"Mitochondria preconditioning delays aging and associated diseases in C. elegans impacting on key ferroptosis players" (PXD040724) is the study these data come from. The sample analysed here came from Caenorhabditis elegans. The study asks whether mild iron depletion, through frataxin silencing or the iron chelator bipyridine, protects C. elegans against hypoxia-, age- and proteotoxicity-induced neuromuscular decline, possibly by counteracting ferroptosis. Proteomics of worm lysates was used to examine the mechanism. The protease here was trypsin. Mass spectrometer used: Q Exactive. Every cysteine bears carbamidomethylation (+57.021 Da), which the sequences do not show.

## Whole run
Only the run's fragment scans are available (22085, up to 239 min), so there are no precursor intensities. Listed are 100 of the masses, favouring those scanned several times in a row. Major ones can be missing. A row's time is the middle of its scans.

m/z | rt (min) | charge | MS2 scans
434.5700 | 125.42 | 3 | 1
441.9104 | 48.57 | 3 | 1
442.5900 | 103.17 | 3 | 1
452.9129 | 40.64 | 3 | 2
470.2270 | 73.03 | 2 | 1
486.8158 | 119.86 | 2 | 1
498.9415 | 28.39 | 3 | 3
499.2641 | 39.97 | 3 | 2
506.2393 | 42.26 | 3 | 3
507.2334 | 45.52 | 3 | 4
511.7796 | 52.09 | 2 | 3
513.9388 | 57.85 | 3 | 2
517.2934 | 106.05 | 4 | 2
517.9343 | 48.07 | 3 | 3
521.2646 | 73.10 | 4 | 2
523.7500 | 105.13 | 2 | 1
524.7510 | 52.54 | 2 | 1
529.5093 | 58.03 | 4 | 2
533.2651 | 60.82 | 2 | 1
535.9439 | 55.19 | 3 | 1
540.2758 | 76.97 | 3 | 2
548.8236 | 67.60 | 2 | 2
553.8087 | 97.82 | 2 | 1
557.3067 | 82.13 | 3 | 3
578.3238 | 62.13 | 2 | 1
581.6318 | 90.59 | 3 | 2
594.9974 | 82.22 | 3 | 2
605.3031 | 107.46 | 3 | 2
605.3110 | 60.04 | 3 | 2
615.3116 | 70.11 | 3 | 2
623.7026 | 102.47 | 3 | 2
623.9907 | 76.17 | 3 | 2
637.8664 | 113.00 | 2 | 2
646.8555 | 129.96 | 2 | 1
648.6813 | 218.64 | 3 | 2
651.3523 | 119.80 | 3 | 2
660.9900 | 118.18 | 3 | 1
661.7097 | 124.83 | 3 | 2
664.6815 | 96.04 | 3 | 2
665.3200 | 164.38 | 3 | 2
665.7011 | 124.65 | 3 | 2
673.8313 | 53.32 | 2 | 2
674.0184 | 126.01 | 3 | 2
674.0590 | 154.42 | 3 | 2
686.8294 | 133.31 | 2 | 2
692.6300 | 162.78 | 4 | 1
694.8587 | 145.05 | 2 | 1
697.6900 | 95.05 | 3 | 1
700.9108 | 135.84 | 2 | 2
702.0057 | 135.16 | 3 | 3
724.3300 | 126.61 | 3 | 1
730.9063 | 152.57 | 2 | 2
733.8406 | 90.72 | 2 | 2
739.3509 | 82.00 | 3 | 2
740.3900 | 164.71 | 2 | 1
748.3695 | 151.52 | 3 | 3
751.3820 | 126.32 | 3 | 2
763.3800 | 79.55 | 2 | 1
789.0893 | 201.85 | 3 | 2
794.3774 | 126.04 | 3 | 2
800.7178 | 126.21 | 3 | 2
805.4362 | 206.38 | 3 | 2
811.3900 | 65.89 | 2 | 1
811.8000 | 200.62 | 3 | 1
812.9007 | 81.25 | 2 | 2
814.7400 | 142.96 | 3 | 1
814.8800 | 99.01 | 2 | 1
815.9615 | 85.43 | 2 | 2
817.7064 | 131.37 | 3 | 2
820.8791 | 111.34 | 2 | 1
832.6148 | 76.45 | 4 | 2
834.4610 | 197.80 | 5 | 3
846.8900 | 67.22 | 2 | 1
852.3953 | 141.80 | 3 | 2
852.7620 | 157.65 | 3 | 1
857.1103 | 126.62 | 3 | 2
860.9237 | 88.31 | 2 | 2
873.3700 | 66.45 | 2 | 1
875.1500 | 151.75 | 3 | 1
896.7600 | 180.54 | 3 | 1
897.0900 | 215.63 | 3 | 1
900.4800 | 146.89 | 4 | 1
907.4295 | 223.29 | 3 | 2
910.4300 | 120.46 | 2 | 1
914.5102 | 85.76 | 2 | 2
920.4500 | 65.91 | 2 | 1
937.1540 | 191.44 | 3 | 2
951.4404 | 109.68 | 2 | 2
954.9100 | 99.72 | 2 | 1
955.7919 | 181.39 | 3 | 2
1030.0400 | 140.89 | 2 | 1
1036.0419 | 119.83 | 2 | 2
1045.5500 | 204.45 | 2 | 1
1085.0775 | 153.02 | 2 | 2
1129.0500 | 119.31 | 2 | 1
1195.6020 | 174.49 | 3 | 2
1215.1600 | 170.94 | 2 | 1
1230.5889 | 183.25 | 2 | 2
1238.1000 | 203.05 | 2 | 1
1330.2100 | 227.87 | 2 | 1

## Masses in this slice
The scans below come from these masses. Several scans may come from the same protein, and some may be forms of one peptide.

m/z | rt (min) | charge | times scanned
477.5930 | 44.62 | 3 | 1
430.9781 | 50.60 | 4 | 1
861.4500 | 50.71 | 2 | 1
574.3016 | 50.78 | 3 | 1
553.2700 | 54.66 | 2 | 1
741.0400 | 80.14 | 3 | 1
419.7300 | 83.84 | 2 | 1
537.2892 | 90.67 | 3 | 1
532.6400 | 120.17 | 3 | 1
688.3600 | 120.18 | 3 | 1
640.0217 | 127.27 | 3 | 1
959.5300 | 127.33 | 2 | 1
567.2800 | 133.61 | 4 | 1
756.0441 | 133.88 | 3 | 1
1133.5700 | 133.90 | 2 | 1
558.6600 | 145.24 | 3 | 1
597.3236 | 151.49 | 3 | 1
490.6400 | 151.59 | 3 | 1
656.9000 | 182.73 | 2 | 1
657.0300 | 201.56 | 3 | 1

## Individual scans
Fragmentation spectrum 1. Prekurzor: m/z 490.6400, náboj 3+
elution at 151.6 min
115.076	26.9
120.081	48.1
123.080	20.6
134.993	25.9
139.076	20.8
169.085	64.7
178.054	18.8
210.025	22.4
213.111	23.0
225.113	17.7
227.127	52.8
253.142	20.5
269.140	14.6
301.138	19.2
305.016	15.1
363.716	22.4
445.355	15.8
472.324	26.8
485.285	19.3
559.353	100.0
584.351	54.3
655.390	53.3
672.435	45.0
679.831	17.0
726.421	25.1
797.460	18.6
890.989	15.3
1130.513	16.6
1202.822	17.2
Best hit: RGASIVAAAISALLR selected as M+1 (very high, 99%)
Source protein: Phosphotransferase (hxk-3, Q9N4A5)
Identified fragments:
363.716 → b8^2
472.324 → y4
485.285 → b5
559.353 → y5
584.351 → b6
655.390 → b7
672.435 → y6
726.421 → b8
797.460 → b9

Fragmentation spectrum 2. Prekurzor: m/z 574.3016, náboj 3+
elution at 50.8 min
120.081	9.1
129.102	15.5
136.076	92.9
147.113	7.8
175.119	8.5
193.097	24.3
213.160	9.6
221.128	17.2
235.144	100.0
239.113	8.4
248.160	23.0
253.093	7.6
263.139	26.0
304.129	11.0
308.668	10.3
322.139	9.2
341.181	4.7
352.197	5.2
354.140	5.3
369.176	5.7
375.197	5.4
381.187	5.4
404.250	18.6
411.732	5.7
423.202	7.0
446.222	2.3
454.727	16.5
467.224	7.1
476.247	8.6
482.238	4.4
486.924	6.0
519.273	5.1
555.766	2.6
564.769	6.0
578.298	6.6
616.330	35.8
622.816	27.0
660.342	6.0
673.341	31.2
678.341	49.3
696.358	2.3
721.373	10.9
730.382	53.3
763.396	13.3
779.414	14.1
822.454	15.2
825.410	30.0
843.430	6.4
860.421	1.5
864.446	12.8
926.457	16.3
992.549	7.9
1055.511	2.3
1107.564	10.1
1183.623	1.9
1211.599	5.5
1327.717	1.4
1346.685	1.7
Best hit: YVITHDKTFPDGVTK (very high, 99%)
Source protein: Small ribosomal subunit protein eS6 (rps-6, Q9NEN6)
Identified fragments:
120.081 → imm F
129.102 → y1-H2O
136.076 → imm Y
147.113 → y1
213.160 → int. VI
235.144 → a2
239.113 → int. TH
248.160 → y2
253.093 → int. HD
263.139 → b2
308.668 → y6^2
352.197 → int. ITH
354.140 → int. THD
369.176 → int. PDGV
381.187 → int. HDK
404.250 → y4
467.224 → int. ITHD
482.238 → int. THDK
486.924 → y13^3
519.273 → y5
616.330 → y6
622.816 → y11^2
673.341 → y12^2
721.373 → y13-NH3^2
763.396 → y7
779.414 → y14^2
864.446 → y8
992.549 → y9
1107.564 → y10

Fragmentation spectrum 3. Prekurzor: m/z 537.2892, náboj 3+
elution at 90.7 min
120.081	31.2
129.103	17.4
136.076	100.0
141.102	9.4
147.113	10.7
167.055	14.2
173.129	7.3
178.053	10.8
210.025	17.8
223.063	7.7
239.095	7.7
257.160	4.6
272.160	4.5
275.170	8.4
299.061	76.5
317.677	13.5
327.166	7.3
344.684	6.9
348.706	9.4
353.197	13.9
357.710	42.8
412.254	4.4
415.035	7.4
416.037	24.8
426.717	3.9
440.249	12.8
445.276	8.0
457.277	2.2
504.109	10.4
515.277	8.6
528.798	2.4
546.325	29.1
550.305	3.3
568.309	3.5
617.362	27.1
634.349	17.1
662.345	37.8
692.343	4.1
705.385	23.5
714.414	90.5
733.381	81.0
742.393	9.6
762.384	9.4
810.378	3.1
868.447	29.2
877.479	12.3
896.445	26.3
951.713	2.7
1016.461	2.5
Best hit: MRLNFAYPATGLQK (very high, 99%)
Source protein: Small ribosomal subunit protein eS6 (rps-6, Q9NEN6)
Identified fragments:
120.081 → imm F
129.103 → y1-H2O
136.076 → imm Y
147.113 → y1
257.160 → y2-H2O
272.160 → int. TGL
275.170 → y2
327.166 → int. PATG
348.706 → y7-H2O^2
357.710 → y7^2
440.249 → int. PATGL
445.276 → y4
515.277 → b4
546.325 → y5
568.309 → int. PATGLQ
617.362 → y6
634.349 → a5
662.345 → b5
705.385 → a6
714.414 → y7
733.381 → b6
868.447 → a7
877.479 → y8
896.445 → b7

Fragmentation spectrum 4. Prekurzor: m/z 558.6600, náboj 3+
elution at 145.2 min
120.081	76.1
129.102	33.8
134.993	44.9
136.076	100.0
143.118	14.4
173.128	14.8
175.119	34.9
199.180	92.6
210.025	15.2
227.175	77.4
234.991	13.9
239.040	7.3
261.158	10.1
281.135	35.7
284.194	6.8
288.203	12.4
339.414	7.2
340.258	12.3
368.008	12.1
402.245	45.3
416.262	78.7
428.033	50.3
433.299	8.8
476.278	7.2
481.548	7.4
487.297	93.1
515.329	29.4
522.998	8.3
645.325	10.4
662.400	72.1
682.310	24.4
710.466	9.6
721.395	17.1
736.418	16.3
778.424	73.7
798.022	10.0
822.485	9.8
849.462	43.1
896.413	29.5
Best hit: LLLIGAATAAGYAAGALR selected as M+1 (very high, 99%)
Source protein: NADH dehydrogenase [ubiquinone] 1 subunit C2 (nduc-2, Q9BL33)
Identified fragments:
136.076 → imm Y
175.119 → y1
199.180 → a2
227.175 → b2
284.194 → int. LIG
288.203 → y2
340.258 → b3
416.262 → y4
487.297 → y5
721.395 → y7
778.424 → y8
849.462 → y9

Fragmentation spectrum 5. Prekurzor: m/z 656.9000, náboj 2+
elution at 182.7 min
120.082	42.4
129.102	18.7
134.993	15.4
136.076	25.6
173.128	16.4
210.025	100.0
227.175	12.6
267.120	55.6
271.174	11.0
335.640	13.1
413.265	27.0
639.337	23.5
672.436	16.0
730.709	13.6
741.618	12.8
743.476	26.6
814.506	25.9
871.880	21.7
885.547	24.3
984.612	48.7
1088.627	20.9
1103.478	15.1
Best hit: GASIVAAAISALLR (high, 90%)
Source protein: Phosphotransferase (hxk-3, Q9N4A5)
Identified fragments:
271.174 → y2-NH3
672.436 → y6
743.476 → y7
814.506 → y8
885.547 → y9
984.612 → y10

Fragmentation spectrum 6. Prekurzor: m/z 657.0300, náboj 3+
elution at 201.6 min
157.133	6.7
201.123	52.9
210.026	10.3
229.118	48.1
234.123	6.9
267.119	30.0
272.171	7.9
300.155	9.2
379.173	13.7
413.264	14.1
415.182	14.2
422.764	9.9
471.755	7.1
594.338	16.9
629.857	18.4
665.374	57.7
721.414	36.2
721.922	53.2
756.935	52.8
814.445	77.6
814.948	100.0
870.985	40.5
Best hit: DLIDALAAGGLDFVLGRPR (high, 90%)
Source protein: Apple domain-containing protein (srap-1, G5ECB4)
Identified fragments:
201.123 → a2
229.118 → b2
272.171 → y2
300.155 → int. IDA
422.764 → y7^2
471.755 → y8-NH3^2
721.414 → y14^2
756.935 → y15^2
814.445 → y16^2
814.948 → y16^2+i
870.985 → y17^2

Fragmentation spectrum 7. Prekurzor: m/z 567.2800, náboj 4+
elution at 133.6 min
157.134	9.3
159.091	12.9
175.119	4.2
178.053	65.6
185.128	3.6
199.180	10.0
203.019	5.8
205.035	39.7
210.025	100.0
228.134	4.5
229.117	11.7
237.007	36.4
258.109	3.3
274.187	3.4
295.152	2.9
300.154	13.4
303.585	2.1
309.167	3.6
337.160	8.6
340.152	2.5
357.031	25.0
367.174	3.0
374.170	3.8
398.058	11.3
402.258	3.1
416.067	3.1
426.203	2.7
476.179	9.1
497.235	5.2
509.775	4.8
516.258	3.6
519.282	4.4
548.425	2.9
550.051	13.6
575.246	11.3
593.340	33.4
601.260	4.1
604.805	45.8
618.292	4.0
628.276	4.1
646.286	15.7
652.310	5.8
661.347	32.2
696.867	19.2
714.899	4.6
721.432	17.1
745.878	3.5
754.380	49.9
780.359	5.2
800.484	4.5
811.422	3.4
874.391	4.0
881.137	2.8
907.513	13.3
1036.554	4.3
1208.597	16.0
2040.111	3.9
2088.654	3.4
Best hit: MSQEVAIDALGDEWKGYVVR (high, 90%)
Source protein: Small ribosomal subunit protein eS6 (rps-6, Q9NEN6)
Identified fragments:
157.134 → int. AI-CO
159.091 → imm W
175.119 → y1
185.128 → int. AI
229.117 → int. EV
258.109 → int. QE
274.187 → y2
300.154 → int. EVA
476.179 → b4
509.775 → y8-H2O^2
575.246 → b5
593.340 → y5
604.805 → y10^2
618.292 → a6
628.276 → b6-H2O
646.286 → b6
661.347 → y11^2
696.867 → y12^2
721.432 → y6
754.380 → y13^2
874.391 → b8
907.513 → y7
1036.554 → y8
1208.597 → y10

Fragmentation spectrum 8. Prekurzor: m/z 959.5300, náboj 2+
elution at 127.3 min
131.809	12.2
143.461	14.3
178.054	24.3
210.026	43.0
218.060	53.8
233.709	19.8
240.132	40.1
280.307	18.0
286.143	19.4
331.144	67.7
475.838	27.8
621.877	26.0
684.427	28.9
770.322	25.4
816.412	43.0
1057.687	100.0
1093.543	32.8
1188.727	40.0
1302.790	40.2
Best hit: GCIVDANMSALSLVIVKK (high, 90%)
Source protein: Small ribosomal subunit protein eS6 (rps-6, Q9NEN6)
Identified fragments:
218.060 → b2
331.144 → b3
1057.687 → y10
1188.727 → y11
1302.790 → y12

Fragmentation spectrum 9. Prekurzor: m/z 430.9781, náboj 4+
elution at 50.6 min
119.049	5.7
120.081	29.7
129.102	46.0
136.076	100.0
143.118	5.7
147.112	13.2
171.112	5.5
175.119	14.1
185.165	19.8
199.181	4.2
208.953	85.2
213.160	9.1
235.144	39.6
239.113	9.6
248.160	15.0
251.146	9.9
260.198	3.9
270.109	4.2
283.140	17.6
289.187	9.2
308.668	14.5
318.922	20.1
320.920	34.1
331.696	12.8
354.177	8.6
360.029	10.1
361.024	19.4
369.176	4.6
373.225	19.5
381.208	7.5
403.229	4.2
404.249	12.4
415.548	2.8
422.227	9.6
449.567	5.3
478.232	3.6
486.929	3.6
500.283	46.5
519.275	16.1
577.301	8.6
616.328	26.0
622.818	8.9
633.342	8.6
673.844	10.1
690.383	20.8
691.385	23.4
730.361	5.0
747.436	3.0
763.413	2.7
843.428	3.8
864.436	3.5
The same neutral mass as scan 2, at another charge and at about the same time. Shared peaks include scan 2's y2, y4, y5, y6, y6^2, y8, y11^2 and y13^3.
Best hit: YVITHDKTFPDGVTK (very high, 99%)
Source protein: Small ribosomal subunit protein eS6 (rps-6, Q9NEN6)
Identified fragments:
120.081 → imm F
129.102 → y1-H2O
136.076 → imm Y
147.112 → y1
235.144 → a2
248.160 → y2
270.109 → int. PDG
308.668 → y6^2
369.176 → int. PDGV
404.249 → y4
415.548 → y11^3
486.929 → y13^3
519.275 → y5
616.328 → y6
622.818 → y11^2
864.436 → y8

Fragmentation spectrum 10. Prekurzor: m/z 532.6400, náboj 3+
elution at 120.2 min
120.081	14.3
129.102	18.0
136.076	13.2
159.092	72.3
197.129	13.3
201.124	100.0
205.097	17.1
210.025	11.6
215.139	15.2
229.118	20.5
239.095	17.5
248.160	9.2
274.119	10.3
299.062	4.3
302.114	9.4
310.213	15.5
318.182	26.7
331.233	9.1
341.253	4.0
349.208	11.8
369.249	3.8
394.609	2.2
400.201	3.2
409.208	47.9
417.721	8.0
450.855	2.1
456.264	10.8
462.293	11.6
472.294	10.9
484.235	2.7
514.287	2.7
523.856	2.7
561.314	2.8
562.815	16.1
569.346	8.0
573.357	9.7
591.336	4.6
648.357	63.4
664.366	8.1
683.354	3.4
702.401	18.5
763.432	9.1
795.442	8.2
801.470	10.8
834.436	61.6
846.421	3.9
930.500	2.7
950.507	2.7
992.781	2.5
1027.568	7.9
Best hit: MKVLPPEVEEILAK (very high, 99%)
Source protein: Phosphotransferase (hxk-3, Q9N4A5)
Identified fragments:
129.102 → y1-H2O
201.124 → y2-NH3
310.213 → int. VLP
331.233 → y3
341.253 → int. KVL
472.294 → b4
514.287 → y9^2
562.815 → y10^2
569.346 → b5
573.357 → y5
702.401 → y6
795.442 → b7
801.470 → y7
1027.568 → y9
Looks chimeric with: DLWGELTTK (2+), giving b2 229.118, y2 248.160, y3 349.208, y4 462.293, y5 591.336, y6 648.357, y7 834.436

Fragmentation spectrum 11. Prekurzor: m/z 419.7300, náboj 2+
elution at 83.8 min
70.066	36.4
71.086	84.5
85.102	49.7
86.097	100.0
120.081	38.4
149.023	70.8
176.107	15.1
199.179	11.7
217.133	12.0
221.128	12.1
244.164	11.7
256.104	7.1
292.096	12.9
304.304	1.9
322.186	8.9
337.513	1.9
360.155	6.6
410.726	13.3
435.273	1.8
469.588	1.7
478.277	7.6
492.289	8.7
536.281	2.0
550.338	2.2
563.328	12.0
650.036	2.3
Best hit: QFAGLFR (very high, 99%)
Source protein: Tubulin beta chain (tbb-6, G5EF01)
Identified fragments:
86.097 → imm L/I
120.081 → imm F
322.186 → y2
410.726 → parent-H2O^2
435.273 → y3
492.289 → y4
563.328 → y5

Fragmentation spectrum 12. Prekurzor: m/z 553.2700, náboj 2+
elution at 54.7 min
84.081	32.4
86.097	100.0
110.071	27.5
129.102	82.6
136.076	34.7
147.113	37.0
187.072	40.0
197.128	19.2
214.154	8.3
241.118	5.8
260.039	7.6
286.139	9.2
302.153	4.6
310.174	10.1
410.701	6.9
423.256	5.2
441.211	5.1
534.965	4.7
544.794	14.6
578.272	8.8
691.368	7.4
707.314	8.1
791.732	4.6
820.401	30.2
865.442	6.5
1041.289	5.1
Best hit: DAVIEHYMK (very high, 99%)
Source protein: NADH dehydrogenase [ubiquinone] 1 subunit C2 (nduc-2, Q9BL33)
Identified fragments:
84.081 → imm K-NH3
86.097 → imm L/I
110.071 → imm H
129.102 → y1-H2O
136.076 → imm Y
147.113 → y1
187.072 → b2
286.139 → b3
410.701 → y6^2
441.211 → y3
578.272 → y4
707.314 → y5
820.401 → y6

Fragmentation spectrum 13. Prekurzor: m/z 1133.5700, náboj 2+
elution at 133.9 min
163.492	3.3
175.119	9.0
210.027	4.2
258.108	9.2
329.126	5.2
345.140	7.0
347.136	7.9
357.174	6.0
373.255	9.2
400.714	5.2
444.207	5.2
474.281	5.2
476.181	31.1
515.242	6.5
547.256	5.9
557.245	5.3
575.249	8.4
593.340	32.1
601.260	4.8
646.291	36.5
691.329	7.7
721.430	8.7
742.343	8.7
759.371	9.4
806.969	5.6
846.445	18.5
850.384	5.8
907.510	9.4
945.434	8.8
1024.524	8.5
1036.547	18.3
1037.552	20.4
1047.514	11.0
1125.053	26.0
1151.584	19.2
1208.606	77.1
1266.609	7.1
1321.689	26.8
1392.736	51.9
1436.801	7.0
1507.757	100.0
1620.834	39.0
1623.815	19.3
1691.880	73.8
Same neutral mass as scan 7, at another charge and at about the same time. Recurring here: that scan's b5, b6, y1, y5, y6, y7, y8 and y10.
Best hit: MSQEVAIDALGDEWKGYVVR (high, 90%)
Source protein: Small ribosomal subunit protein eS6 (rps-6, Q9NEN6)
Identified fragments:
175.119 → y1
258.108 → int. QE
329.126 → b3-H2O
345.140 → int. SQE
347.136 → b3
357.174 → int. QEV
373.255 → y3
444.207 → int. SQEV
476.181 → b4
547.256 → a5
557.245 → b5-H2O
575.249 → b5
593.340 → y5
646.291 → b6
721.430 → y6
742.343 → b7-NH3
759.371 → b7
846.445 → y15^2
907.510 → y7
945.434 → b9
1024.524 → y18^2
1036.547 → y8
1037.552 → y8+i
1125.053 → parent-NH3^2
1151.584 → y9
1208.606 → y10
1321.689 → y11
1392.736 → y12
1507.757 → y13
1620.834 → y14
1691.880 → y15

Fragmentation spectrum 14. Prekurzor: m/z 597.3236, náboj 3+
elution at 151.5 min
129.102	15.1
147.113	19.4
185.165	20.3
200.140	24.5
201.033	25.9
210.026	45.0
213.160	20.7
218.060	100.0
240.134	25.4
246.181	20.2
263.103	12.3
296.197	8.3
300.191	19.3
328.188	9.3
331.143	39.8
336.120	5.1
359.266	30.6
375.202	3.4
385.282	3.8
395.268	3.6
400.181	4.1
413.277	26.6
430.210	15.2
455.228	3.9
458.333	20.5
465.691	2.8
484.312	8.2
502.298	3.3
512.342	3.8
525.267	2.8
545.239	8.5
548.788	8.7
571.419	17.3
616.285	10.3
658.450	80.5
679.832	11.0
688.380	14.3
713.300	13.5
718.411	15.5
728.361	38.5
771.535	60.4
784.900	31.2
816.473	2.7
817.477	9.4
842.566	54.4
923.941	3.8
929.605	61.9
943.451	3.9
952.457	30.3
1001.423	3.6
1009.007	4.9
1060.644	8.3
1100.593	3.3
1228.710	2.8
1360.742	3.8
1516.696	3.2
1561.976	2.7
Relative to scan 8, the neutral mass is about 128.10 Da lighter. The peaks in common include scan 8's b2 and b3. Moved by the same mass: scan 8's y10 to 929.605 (y9 here), y11 to 1060.644 (y10 here).
Best hit: GCIVDANMSALSLVIVK (very high, 99%)
Source protein: Small ribosomal subunit protein eS6 (rps-6, Q9NEN6)
Identified fragments:
129.102 → y1-H2O
147.113 → y1
185.165 → int. IV-CO
213.160 → int. IV
218.060 → b2
246.181 → y2
300.191 → int. SLV
328.188 → int. IVD
331.143 → b3
359.266 → y3
400.181 → int. VDAN
413.277 → y8-NH3^2
430.210 → b4
458.333 → y4
545.239 → b5
571.419 → y5
658.450 → y6
713.300 → b7-NH3
771.535 → y7
842.566 → y8
929.605 → y9
1001.423 → b10-H2O
1060.644 → y10
1360.742 → y13

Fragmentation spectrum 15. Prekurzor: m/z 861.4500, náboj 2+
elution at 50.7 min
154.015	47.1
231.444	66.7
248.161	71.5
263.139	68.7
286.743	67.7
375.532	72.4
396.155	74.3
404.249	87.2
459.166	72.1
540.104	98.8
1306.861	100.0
Best hit: YVITHDKTFPDGVTK selected as M+1 (low, 60%)
Source protein: Small ribosomal subunit protein eS6 (rps-6, Q9NEN6), if the peptide is right
Identified fragments:
248.161 → y2
263.139 → b2
404.249 → y4

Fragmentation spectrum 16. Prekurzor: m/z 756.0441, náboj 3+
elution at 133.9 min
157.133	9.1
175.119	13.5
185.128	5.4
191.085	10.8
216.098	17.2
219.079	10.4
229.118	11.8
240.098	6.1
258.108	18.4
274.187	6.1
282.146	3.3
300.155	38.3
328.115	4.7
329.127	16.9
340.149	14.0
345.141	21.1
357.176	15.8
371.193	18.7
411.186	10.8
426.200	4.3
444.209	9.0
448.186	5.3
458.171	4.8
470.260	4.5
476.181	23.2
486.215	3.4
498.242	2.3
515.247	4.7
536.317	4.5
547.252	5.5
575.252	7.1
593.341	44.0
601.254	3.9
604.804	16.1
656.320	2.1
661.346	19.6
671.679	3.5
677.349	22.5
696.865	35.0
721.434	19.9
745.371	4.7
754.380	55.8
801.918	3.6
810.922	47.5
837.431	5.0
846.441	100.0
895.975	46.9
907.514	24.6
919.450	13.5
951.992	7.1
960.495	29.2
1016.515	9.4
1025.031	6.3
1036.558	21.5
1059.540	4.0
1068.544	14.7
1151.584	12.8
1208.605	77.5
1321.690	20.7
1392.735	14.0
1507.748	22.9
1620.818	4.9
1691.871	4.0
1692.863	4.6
Same neutral mass as scan 13, in a different charge state and at about the same time. Shared peaks include that scan's y8, y9, y10, y11, y12, y13, y15 and y15^2.
Best hit: MSQEVAIDALGDEWKGYVVR (very high, 99%)
Source protein: Small ribosomal subunit protein eS6 (rps-6, Q9NEN6)
Identified fragments:
157.133 → int. AI-CO
175.119 → y1
185.128 → int. AI
191.085 → a2
216.098 → int. SQ
219.079 → b2
229.118 → int. EV
240.098 → int. QE-H2O
258.108 → int. QE
274.187 → y2
282.146 → int. EVA-H2O
300.155 → int. EVA
329.127 → b3-H2O
345.141 → int. SQE
357.176 → int. QEV
371.193 → int. AIDA
444.209 → int. SQEV
448.186 → a4
458.171 → b4-H2O
476.181 → b4
536.317 → y4
547.252 → a5
575.252 → b5
593.341 → y5
604.804 → y10^2
661.346 → y11^2
696.865 → y12^2
721.434 → y6
745.371 → y13-H2O^2
754.380 → y13^2
801.918 → y14-H2O^2
810.922 → y14^2
837.431 → y15-H2O^2
846.441 → y15^2
895.975 → y16^2
907.514 → y7
960.495 → y17^2
1036.558 → y8
1151.584 → y9
1208.605 → y10
1321.690 → y11
1392.735 → y12
1507.748 → y13
1691.871 → y15
1692.863 → y15+i

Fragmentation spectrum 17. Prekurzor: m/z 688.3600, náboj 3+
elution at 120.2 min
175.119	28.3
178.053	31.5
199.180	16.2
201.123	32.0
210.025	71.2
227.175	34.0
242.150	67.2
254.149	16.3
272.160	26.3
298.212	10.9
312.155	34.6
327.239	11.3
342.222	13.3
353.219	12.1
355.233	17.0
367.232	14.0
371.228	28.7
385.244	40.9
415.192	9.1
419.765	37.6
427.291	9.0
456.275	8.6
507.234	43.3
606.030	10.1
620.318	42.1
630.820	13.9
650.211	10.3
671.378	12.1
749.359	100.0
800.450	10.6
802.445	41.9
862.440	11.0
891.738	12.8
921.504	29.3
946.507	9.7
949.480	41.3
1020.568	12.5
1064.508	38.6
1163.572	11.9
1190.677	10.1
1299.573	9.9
Best hit: AKFELNVPVDSIELCATR selected as M+1 (very high, 99%)
Source protein: Apple domain-containing protein (srap-1, G5ECB4)
Identified fragments:
175.119 → y1
312.155 → int. PVD
507.234 → y4
620.318 → y5
630.820 → y11^2
749.359 → y6
802.445 → b7
862.440 → y7
949.480 → y8
1064.508 → y9
1163.572 → y10

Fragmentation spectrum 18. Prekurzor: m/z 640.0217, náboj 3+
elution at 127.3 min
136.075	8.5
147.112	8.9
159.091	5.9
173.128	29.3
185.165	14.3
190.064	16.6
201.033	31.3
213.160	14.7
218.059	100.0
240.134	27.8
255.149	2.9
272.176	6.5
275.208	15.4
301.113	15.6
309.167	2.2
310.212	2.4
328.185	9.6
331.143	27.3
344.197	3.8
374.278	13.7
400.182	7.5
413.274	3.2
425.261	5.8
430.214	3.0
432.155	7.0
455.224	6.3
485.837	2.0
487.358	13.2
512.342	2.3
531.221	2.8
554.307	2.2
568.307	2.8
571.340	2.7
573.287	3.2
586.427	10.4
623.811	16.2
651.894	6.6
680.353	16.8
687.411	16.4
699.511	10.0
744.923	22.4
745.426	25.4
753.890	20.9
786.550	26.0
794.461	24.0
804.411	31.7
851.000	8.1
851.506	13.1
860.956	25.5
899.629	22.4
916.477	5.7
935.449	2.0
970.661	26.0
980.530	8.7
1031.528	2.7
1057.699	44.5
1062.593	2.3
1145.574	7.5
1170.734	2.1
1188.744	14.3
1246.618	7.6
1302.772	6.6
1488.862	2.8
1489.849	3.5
The same neutral mass as scan 8, in a different charge state and at about the same time. The peaks in common include that scan's b2, b3, y10, y11 and y12.
Best hit: GCIVDANMSALSLVIVKK (very high, 99%)
Source protein: Small ribosomal subunit protein eS6 (rps-6, Q9NEN6)
Identified fragments:
147.112 → y1
185.165 → int. IV-CO
190.064 → a2
213.160 → int. IV
218.059 → b2
275.208 → y2
301.113 → int. DAN
328.185 → int. IVD
331.143 → b3
374.278 → y3
400.182 → int. VDAN
413.274 → int. LSLV
430.214 → b4
432.155 → int. DANM
485.837 → y9^2
487.358 → y4
586.427 → y5
651.894 → y12^2
687.411 → y13^2
699.511 → y6
744.923 → y14^2
745.426 → y14^2+i
786.550 → y7
794.461 → y15^2
851.000 → y16^2
851.506 → y16^2+i
899.629 → y8
970.661 → y9
1057.699 → y10
1170.734 → y11-H2O
1188.744 → y11
1302.772 → y12
1488.862 → y14
Looks chimeric with: SLLTFLTNDSKFELHR (3+), giving y3 425.261, y4 554.307, y8 1031.528, y9 1145.574, y10 1246.618

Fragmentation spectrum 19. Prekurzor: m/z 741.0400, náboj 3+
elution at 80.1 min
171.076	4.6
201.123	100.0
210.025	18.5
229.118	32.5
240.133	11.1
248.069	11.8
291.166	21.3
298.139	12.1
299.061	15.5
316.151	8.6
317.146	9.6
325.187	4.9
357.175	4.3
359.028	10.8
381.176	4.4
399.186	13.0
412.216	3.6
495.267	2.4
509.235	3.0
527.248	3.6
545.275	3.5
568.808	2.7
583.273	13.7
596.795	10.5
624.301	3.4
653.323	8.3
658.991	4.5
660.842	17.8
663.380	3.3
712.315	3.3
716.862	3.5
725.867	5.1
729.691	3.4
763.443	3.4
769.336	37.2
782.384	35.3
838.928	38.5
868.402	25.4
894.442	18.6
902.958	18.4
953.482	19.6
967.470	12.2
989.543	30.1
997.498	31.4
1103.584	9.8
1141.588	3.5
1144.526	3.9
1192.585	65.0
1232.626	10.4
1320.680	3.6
Best hit: DLSTQINEKPQVVGEYESGK (very high, 99%)
Source protein: HTH cro/C1-type domain-containing protein (mbf-1, Q9XTV4)
Identified fragments:
201.123 → a2
229.118 → b2
291.166 → y3
298.139 → b3-H2O
316.151 → b3
317.146 → int. STQ
325.187 → int. PQV
357.175 → int. INE
399.186 → b4-H2O
527.248 → b5-H2O
583.273 → y5
596.795 → y11^2
660.842 → y12^2
712.315 → y6
769.336 → y7
782.384 → y14^2
838.928 → y15^2
868.402 → y8
894.442 → y16-NH3^2
902.958 → y16^2
953.482 → y17^2
967.470 → y9
1192.585 → y11
1320.680 → y12

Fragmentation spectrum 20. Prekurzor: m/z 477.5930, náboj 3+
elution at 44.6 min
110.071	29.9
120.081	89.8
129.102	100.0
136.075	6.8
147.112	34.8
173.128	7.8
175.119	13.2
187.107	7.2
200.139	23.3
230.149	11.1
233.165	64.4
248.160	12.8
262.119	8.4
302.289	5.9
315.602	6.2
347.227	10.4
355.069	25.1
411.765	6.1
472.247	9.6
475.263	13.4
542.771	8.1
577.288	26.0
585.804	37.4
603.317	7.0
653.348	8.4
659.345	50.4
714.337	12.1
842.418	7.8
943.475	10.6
Best hit: LFNLTKHDDVTK (very high, 99%)
Source protein: Small ribosomal subunit protein eS6 (rps-6, Q9NEN6)
Identified fragments:
110.071 → imm H
120.081 → imm F
129.102 → y1-H2O
147.112 → y1
230.149 → y2-H2O
233.165 → a2
248.160 → y2
262.119 → int. FN
347.227 → y3
472.247 → y8^2
542.771 → b9^2
577.288 → y5
585.804 → y10^2
659.345 → y11^2
714.337 → y6
943.475 → y8

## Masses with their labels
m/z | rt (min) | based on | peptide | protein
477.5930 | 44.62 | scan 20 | LFNLTKHDDVTK | rps-6
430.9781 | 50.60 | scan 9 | YVITHDKTFPDGVTK | rps-6
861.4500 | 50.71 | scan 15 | YVITHDKTFPDGVTK selected as M+1 (uncertain) | rps-6, if the peptide is right
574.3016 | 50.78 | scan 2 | YVITHDKTFPDGVTK | rps-6
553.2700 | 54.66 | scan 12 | DAVIEHYMK | nduc-2
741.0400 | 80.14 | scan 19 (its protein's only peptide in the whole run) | DLSTQINEKPQVVGEYESGK | mbf-1 (rests on one peptide)
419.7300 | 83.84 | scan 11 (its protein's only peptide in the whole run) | QFAGLFR | tbb-6 (rests on one peptide)
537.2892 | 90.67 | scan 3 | MRLNFAYPATGLQK | rps-6
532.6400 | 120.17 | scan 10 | MKVLPPEVEEILAK | hxk-3
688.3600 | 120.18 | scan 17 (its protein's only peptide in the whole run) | AKFELNVPVDSIELCATR selected as M+1 | srap-1 (rests on one peptide)
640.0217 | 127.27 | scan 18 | GCIVDANMSALSLVIVKK | rps-6
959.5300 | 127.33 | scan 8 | GCIVDANMSALSLVIVKK | rps-6
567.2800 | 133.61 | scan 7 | MSQEVAIDALGDEWKGYVVR | rps-6
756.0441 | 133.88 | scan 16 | MSQEVAIDALGDEWKGYVVR | rps-6
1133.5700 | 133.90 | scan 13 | MSQEVAIDALGDEWKGYVVR | rps-6
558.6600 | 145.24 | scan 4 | LLLIGAATAAGYAAGALR selected as M+1 | nduc-2
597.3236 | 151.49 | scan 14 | GCIVDANMSALSLVIVK | rps-6
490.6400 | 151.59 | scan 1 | RGASIVAAAISALLR selected as M+1 | hxk-3
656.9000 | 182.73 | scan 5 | GASIVAAAISALLR | hxk-3
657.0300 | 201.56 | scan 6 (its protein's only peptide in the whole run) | DLIDALAAGGLDFVLGRPR | srap-1 (rests on one peptide)

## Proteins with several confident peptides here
- Scans 1, 5 and 10: 3 peptides of Phosphotransferase (hxk-3, Q9N4A5). These scans cover residues 1-14 and 372-386 of its 451 residues.
- Scans 2, 3, 7, 8, 9, 13, 14, 16, 18 and 20: 6 peptides of Small ribosomal subunit protein eS6 (rps-6, Q9NEN6). These scans cover residues 1-14, 32-51, 99-116 and 144-170 of its 246 residues. Scan 15 may belong here too.
- Scans 4 and 12: 2 peptides of NADH dehydrogenase [ubiquinone] 1 subunit C2 (nduc-2, Q9BL33). These scans cover residues 71-88 and 96-104 of its 139 residues.
- Scans 6 and 17: 2 peptides of Apple domain-containing protein (srap-1, G5ECB4). These scans cover residues 421-438 and 3174-3192 of its 3532 residues.